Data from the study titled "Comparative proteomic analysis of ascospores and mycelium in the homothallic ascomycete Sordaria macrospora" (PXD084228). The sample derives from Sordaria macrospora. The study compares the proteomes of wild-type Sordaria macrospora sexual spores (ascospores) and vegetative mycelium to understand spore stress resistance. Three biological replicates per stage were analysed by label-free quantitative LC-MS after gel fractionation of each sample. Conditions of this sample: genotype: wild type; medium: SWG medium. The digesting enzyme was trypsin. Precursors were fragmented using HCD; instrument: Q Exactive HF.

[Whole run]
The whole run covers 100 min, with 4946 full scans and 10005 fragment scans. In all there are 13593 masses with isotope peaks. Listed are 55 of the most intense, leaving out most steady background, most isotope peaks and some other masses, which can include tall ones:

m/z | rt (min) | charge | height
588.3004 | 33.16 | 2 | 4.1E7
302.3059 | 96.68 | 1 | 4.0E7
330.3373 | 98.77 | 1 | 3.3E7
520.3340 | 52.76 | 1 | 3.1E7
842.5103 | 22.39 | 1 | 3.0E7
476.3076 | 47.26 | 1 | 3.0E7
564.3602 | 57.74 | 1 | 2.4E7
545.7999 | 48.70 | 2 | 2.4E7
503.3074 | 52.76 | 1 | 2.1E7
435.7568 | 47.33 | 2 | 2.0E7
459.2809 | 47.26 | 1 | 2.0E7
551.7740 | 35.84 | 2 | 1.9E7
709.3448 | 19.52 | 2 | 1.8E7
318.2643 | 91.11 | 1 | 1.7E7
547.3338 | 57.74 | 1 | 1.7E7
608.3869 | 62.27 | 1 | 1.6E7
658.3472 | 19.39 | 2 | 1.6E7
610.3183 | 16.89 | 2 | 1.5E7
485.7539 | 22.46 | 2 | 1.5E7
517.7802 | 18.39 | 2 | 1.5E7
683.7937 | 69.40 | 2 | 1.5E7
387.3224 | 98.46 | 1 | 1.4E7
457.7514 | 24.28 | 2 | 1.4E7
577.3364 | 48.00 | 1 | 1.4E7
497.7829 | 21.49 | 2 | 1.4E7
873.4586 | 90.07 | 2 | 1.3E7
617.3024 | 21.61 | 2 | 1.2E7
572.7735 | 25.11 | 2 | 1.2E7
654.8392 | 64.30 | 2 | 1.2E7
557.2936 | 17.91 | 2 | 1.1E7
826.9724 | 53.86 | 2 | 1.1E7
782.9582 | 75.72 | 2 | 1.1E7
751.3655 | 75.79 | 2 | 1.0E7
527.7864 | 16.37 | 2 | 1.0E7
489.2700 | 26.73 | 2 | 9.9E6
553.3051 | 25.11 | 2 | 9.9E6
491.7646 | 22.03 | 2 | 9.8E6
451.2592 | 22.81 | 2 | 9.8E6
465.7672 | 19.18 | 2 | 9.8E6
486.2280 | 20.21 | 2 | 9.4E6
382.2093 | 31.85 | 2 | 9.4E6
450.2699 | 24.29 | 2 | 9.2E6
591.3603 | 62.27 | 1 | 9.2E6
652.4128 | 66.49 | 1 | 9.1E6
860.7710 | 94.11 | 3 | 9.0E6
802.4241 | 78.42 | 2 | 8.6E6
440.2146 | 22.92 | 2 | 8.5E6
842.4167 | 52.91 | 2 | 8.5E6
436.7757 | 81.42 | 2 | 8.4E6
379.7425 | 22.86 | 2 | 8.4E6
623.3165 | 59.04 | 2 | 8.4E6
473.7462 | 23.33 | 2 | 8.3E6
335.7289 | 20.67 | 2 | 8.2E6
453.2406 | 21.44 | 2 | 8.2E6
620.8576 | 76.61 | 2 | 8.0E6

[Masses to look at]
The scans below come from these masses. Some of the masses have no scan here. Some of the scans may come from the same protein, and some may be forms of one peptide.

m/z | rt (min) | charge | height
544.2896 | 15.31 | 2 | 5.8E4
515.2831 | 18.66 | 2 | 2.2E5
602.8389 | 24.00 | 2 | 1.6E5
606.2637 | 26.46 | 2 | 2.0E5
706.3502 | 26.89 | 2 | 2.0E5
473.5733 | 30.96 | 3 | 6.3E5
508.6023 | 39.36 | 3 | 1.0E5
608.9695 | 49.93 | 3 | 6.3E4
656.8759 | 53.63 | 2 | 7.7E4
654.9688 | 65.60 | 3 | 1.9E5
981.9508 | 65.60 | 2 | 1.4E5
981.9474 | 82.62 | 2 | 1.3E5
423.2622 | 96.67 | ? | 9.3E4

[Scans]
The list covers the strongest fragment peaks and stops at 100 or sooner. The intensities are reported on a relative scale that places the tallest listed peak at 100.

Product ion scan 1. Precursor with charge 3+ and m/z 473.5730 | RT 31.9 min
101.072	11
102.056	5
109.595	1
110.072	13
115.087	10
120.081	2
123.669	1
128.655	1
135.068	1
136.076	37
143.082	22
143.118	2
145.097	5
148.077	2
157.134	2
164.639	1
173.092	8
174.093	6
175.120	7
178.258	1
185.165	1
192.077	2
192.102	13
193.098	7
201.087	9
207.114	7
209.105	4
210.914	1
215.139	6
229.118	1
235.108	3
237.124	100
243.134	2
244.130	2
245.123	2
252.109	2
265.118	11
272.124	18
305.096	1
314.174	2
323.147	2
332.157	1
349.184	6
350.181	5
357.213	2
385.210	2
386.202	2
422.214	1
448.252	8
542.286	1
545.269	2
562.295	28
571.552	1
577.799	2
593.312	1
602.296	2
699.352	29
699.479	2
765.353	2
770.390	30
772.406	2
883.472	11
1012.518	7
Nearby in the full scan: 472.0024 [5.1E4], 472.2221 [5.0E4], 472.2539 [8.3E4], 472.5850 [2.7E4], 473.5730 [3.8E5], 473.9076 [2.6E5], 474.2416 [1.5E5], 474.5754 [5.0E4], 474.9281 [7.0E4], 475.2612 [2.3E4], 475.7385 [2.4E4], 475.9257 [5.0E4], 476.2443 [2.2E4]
Peak assignments:
m/z 102.056: immonium E
m/z 110.072: immonium H
m/z 115.087: internal-AA-CO
m/z 136.076: immonium Y
m/z 143.082: internal-AA
m/z 173.092: internal-AE-CO
m/z 175.120: y1
m/z 201.087: internal-AE
m/z 207.114: internal-YA-CO
m/z 209.105: internal-AH
m/z 215.139: internal-EI-CO
m/z 235.108: internal-YA
m/z 237.124: a2
m/z 243.134: internal-EI
m/z 245.123: y2-NH3
m/z 252.109: internal-HN
m/z 265.118: b2
m/z 272.124: internal-AAE
m/z 314.174: internal-AEI
m/z 323.147: internal-AHN
m/z 332.157: y3-NH3
m/z 349.184: y3
m/z 350.181: y6 2+
m/z 385.210: internal-AAEI
m/z 422.214: internal-AHNV
m/z 448.252: y4
m/z 542.286: y10 2+
m/z 545.269: y5-NH3
m/z 562.295: y5
m/z 577.799: y11 2+
m/z 699.352: y6
m/z 770.390: y7
m/z 883.472: y8
m/z 1012.518: y9
Assignment: TYAAEIAHNVSSR 99%
From: 60S ribosomal protein L32 (SMACR_01898, A0A8S9A0Z9)

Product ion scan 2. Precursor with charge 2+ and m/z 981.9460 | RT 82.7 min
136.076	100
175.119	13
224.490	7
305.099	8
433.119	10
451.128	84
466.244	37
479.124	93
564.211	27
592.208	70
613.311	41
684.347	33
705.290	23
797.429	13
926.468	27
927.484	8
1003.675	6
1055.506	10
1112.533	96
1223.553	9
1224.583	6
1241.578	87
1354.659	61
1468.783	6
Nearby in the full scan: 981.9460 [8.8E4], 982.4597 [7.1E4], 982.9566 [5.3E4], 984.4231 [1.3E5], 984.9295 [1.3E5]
Peak assignments:
m/z 136.076: immonium Y
m/z 175.119: y1
m/z 466.244: y3
m/z 613.311: y4
m/z 684.347: y5
m/z 797.429: y6
m/z 926.468: y7
m/z 1055.506: y8
m/z 1112.533: y9
m/z 1223.553: y10-H2O
m/z 1241.578: y10
m/z 1354.659: y11
Assignment: C(cam)DGYILEGEELAFYQR 90%
From: 40S ribosomal protein S8 (SMACR_06264, A0A8S8ZEW7)

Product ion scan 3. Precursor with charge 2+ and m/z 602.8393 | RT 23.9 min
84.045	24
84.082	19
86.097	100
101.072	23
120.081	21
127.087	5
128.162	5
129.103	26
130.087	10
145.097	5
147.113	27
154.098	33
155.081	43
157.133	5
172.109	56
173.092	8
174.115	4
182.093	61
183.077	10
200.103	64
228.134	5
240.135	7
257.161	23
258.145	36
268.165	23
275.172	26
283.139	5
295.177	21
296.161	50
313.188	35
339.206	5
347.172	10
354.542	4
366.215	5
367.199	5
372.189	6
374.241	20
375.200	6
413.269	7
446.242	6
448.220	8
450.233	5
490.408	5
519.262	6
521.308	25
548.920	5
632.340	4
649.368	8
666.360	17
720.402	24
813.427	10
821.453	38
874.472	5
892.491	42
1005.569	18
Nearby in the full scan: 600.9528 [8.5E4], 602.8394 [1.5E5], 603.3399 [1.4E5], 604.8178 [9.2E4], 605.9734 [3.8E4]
Peak assignments:
m/z 84.045: immonium Q-NH3
m/z 84.082: immonium K-NH3
m/z 86.097: immonium L/I
m/z 101.072: a1
m/z 120.081: immonium F
m/z 129.103: y1-H2O
m/z 130.087: y1-NH3
m/z 145.097: internal-AT-CO
m/z 147.113: y1
m/z 155.081: internal-AT-H2O
m/z 172.109: a2
m/z 173.092: internal-AT
m/z 182.093: b2-H2O
m/z 183.077: b2-NH3
m/z 200.103: b2
m/z 228.134: internal-VQ
m/z 257.161: y2-H2O
m/z 258.145: y2-NH3
m/z 275.172: y2
m/z 295.177: b3-H2O
m/z 296.161: b3-NH3
m/z 313.188: b3
m/z 347.172: internal-AQF
m/z 366.215: b4-H2O
m/z 367.199: b4-NH3
m/z 372.189: internal-ATAQ
m/z 374.241: y3
m/z 446.242: internal-AQFV
m/z 448.220: internal-TAQF
m/z 521.308: y4
m/z 632.340: y5-NH3
m/z 649.368: y5
m/z 666.360: b7-H2O
m/z 720.402: y6
m/z 813.427: b8-H2O
m/z 821.453: y7
m/z 874.472: y8-H2O
m/z 892.491: y8
m/z 1005.569: y9
Assignment: QAIATAQFVQK 99%
From: LYR family protein (SMACR_08236, A0A8S8ZP55)

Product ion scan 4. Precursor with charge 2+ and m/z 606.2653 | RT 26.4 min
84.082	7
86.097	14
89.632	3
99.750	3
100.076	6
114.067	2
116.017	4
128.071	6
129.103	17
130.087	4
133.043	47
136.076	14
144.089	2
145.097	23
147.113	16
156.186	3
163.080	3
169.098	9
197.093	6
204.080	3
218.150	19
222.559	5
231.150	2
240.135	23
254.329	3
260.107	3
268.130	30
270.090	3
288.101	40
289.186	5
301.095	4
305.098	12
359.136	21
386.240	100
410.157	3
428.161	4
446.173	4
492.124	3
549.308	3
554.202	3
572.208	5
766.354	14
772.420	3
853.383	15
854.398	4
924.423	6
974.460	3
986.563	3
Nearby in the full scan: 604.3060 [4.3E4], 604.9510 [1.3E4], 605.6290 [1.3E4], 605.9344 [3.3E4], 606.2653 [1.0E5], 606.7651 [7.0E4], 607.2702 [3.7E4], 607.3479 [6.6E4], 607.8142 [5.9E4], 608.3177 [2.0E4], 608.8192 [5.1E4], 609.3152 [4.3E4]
Peak assignments: no ion series assigned
Assignment: not identified

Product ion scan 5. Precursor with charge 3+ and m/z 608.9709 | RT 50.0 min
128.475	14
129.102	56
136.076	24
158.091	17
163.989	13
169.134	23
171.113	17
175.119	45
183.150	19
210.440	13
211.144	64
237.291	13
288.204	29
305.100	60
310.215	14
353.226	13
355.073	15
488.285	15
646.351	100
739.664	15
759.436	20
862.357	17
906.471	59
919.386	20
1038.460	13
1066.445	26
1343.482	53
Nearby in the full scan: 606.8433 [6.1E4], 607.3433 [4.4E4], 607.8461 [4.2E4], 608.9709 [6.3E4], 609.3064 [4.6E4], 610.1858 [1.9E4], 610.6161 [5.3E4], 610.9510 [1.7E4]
Peak assignments:
m/z 158.091: y1-NH3
m/z 175.119: y1
m/z 288.204: y2
m/z 488.285: y4
m/z 646.351: y6
m/z 759.436: y7
m/z 862.357: b7
m/z 919.386: b8
m/z 1038.460: a9
m/z 1066.445: b9
Assignment: VFDRDNN(deam)GFISAAELR 80%; or VFDRDN(deam)NGFISAAELR 10%
From: Calmodulin (SMACR_04466, A0A8S8ZUQ1)

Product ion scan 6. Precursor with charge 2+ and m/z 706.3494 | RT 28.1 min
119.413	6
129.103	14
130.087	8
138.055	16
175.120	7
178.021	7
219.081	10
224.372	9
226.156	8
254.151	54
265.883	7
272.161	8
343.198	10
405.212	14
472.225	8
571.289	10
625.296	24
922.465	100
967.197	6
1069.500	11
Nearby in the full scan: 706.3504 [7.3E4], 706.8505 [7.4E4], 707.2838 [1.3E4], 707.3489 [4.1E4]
Peak assignments:
m/z 129.103: y1-H2O
m/z 130.087: y1-NH3
m/z 219.081: internal-AM(ox)
m/z 254.151: b3-H2O
m/z 272.161: b3
m/z 343.198: b4
m/z 405.212: y4
m/z 472.225: b5-H2O
m/z 625.296: y6
m/z 922.465: y9
m/z 1069.500: y10
Assignment: GTLAM(ox)PSIGYGSNK 90%
From: 60S ribosomal protein L32 (SMACR_01898, A0A8S9A0Z9)

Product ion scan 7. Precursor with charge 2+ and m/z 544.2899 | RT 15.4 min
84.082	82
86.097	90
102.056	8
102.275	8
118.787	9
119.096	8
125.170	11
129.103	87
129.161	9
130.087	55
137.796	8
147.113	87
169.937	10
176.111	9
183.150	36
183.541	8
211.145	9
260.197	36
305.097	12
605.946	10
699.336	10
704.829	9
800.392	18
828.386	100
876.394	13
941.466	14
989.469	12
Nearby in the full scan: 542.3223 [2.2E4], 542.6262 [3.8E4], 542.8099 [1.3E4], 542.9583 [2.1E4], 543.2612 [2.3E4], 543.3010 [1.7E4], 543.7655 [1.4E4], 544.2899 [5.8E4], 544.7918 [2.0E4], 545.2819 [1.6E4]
Peak assignments: no ion series assigned
Assignment: not identified

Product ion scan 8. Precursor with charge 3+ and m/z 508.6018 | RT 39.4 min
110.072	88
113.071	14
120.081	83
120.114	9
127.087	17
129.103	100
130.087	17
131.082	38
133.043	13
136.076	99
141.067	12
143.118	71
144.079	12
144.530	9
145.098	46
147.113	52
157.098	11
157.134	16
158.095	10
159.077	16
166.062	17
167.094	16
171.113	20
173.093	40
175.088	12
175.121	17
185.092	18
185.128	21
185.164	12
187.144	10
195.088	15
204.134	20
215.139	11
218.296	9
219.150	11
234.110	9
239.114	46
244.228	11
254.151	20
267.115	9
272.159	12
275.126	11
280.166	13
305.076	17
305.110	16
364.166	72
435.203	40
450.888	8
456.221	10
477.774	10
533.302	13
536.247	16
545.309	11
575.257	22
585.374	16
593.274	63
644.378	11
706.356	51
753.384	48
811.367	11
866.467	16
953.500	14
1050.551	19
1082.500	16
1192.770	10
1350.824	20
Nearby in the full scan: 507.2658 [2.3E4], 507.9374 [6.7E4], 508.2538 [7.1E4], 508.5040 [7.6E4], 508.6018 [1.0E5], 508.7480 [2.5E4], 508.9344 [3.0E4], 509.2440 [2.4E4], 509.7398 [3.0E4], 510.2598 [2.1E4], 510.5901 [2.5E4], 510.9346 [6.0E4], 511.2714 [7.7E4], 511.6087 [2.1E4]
Peak assignments:
m/z 129.103: y1-H2O
m/z 130.087: y1-NH3
m/z 131.082: a2
m/z 136.076: immonium Y
m/z 141.067: b2-H2O
m/z 147.113: y1
m/z 159.077: b2
m/z 254.151: b3-H2O
m/z 272.159: b3
m/z 456.221: b5-H2O
m/z 533.302: y5
m/z 753.384: y7
m/z 866.467: y8
m/z 953.500: y9
m/z 1050.551: y10
Assignment: GTLAMPSIGYGSNKK 99%
From: 60S ribosomal protein L32 (SMACR_01898, A0A8S9A0Z9)
Looks chimeric with: TAVHHYTGTNIELGTAC(cam)GK, charge 4, m/z 508.25; its peaks: y2 204.134, y3 364.166, y4 435.203, y5 536.247, y7 706.356, b10 1082.500

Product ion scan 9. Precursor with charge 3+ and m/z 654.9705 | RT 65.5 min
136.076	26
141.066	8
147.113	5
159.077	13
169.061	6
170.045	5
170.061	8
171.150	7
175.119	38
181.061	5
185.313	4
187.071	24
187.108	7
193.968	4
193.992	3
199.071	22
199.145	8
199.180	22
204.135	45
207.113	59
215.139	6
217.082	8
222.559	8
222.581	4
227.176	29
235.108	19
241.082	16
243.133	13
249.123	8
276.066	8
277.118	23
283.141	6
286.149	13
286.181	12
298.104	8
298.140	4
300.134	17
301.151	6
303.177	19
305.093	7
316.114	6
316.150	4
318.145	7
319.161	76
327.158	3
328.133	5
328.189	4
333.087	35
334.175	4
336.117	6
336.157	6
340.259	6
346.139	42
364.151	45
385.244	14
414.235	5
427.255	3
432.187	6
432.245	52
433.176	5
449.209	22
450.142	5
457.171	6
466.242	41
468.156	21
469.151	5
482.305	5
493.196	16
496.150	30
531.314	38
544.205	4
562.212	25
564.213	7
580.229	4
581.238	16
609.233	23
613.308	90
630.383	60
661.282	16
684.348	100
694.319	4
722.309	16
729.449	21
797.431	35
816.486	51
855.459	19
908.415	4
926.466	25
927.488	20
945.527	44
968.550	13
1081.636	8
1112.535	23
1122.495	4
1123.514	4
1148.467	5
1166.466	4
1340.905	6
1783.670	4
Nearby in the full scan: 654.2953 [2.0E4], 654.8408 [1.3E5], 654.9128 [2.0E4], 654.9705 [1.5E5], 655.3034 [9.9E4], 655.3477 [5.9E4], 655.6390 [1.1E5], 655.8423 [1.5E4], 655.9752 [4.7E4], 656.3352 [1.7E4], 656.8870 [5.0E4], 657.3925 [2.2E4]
The same neutral mass as scan 2, in a different charge state, but 17 min earlier. Recurring here: scan 2's y1, y3, y4, y5, y6, y7 and y9.
Peak assignments:
m/z 136.076: immonium Y
m/z 175.119: y1
m/z 276.066: b2
m/z 286.149: y2-NH3
m/z 298.104: internal-EGE-H2O
m/z 303.177: y2
m/z 305.093: a3
m/z 316.114: internal-EGE
m/z 333.087: b3
m/z 334.175: internal-GYI
m/z 336.117: internal-DGY
m/z 449.209: y3-NH3
m/z 466.242: y3
m/z 468.156: a4
m/z 496.150: b4
m/z 581.238: a5
m/z 609.233: b5
m/z 613.308: y4
m/z 684.348: y5
m/z 694.319: a6
m/z 722.309: b6
m/z 797.431: y6
m/z 926.466: y7
m/z 1112.535: y9
m/z 1148.467: b10-H2O
m/z 1166.466: b10
Assignment: C(cam)DGYILEGEELAFYQR 99%
From: 40S ribosomal protein S8 (SMACR_06264, A0A8S8ZEW7)

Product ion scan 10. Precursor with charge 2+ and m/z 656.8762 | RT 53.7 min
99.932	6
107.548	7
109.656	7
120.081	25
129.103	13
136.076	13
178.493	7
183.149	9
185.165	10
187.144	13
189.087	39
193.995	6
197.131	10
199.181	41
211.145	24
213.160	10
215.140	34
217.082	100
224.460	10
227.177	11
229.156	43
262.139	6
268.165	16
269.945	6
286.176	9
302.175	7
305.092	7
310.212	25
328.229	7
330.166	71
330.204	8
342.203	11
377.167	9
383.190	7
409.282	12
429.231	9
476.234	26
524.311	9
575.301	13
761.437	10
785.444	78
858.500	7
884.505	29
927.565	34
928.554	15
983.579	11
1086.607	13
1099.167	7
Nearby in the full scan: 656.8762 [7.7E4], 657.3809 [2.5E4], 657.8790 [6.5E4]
Peak assignments:
m/z 129.103: y1-H2O
m/z 183.149: internal-PI-CO
m/z 185.165: internal-IV-CO
m/z 189.087: a2
m/z 211.145: internal-PI
m/z 213.160: internal-IV
m/z 217.082: b2
m/z 262.139: y2
m/z 302.175: a3
m/z 310.212: internal-VPI
m/z 330.166: b3
m/z 342.203: internal-EIV
m/z 377.167: y3
m/z 409.282: internal-IVVP
m/z 429.231: b4
m/z 476.234: y4
m/z 524.311: internal-PIVVD
m/z 575.301: y5
m/z 785.444: y7
m/z 884.505: y8
m/z 983.579: y9
Assignment: SEIVVPIVVDDK 99%
From: GAF domain-containing protein (SMACR_03230, A0A8S8ZY12)

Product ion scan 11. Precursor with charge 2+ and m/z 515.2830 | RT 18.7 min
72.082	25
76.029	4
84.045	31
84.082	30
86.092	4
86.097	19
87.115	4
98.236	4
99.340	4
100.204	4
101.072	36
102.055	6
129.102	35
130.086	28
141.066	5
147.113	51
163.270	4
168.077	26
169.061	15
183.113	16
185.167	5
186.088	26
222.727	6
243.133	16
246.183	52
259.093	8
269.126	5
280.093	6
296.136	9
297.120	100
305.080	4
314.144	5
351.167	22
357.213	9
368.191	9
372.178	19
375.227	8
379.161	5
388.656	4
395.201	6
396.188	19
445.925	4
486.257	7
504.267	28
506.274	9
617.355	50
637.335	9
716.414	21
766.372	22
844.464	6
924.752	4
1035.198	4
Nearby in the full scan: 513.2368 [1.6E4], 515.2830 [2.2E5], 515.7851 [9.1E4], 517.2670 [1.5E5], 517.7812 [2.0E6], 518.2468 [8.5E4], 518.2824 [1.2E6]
Peak assignments:
m/z 72.082: immonium V
m/z 84.045: immonium E-H2O
m/z 84.082: immonium K-NH3
m/z 86.097: immonium L/I
m/z 101.072: a1
m/z 102.055: immonium E
m/z 129.102: y1-H2O
m/z 130.086: y1-NH3
m/z 147.113: y1
m/z 168.077: b2-H2O
m/z 169.061: b2-NH3
m/z 186.088: b2
m/z 243.133: internal-LE
m/z 246.183: y2
m/z 259.093: internal-EE
m/z 296.136: b3-H2O
m/z 297.120: b3-NH3
m/z 314.144: b3
m/z 357.213: y3-H2O
m/z 372.178: internal-LEE
m/z 375.227: y3
m/z 395.201: b4-H2O
m/z 396.188: b4-NH3
m/z 486.257: y4-H2O
m/z 504.267: y4
m/z 506.274: precursor-H2O 2+
m/z 617.355: y5
m/z 637.335: b6-H2O
m/z 716.414: y6
m/z 766.372: b7-H2O
m/z 844.464: y7
Assignment: QGQVLEEVK 99%
From: 40S ribosomal protein S8 (SMACR_06264, A0A8S8ZEW7)

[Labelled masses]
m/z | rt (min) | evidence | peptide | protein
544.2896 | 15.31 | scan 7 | not assigned | -
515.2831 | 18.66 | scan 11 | QGQVLEEVK | 40S ribosomal protein S8 (A0A8S8ZEW7)
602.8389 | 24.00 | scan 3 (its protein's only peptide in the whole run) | QAIATAQFVQK | LYR family protein (A0A8S8ZP55) (rests on one peptide)
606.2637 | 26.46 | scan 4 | not assigned | -
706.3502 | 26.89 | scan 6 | GTLAM(ox)PSIGYGSNK | 60S ribosomal protein L32 (A0A8S9A0Z9)
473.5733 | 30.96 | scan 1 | TYAAEIAHNVSSR | 60S ribosomal protein L32 (A0A8S9A0Z9)
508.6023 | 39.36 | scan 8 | GTLAMPSIGYGSNKK | 60S ribosomal protein L32 (A0A8S9A0Z9)
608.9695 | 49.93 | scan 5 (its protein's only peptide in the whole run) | VFDRDNN(deam)GFISAAELR (site uncertain) | Calmodulin (A0A8S8ZUQ1) (rests on one peptide)
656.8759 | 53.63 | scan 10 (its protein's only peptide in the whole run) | SEIVVPIVVDDK | GAF domain-containing protein (A0A8S8ZY12) (rests on one peptide)
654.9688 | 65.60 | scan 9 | C(cam)DGYILEGEELAFYQR | 40S ribosomal protein S8 (A0A8S8ZEW7)
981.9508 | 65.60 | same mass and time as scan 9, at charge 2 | C(cam)DGYILEGEELAFYQR | 40S ribosomal protein S8 (A0A8S8ZEW7)
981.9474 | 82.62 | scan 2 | C(cam)DGYILEGEELAFYQR | 40S ribosomal protein S8 (A0A8S8ZEW7)
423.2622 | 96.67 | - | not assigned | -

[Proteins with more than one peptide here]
- Scans 1, 6 and 8: 3 peptides of 60S ribosomal protein L32 (SMACR_01898, A0A8S9A0Z9). These scans cover residues 49-63 and 92-104 of its 131 residues.
- Scans 2, 9 and 11: 2 peptides of 40S ribosomal protein S8 (SMACR_06264, A0A8S8ZEW7). These scans cover residues 129-137 and 183-198 of its 202 residues.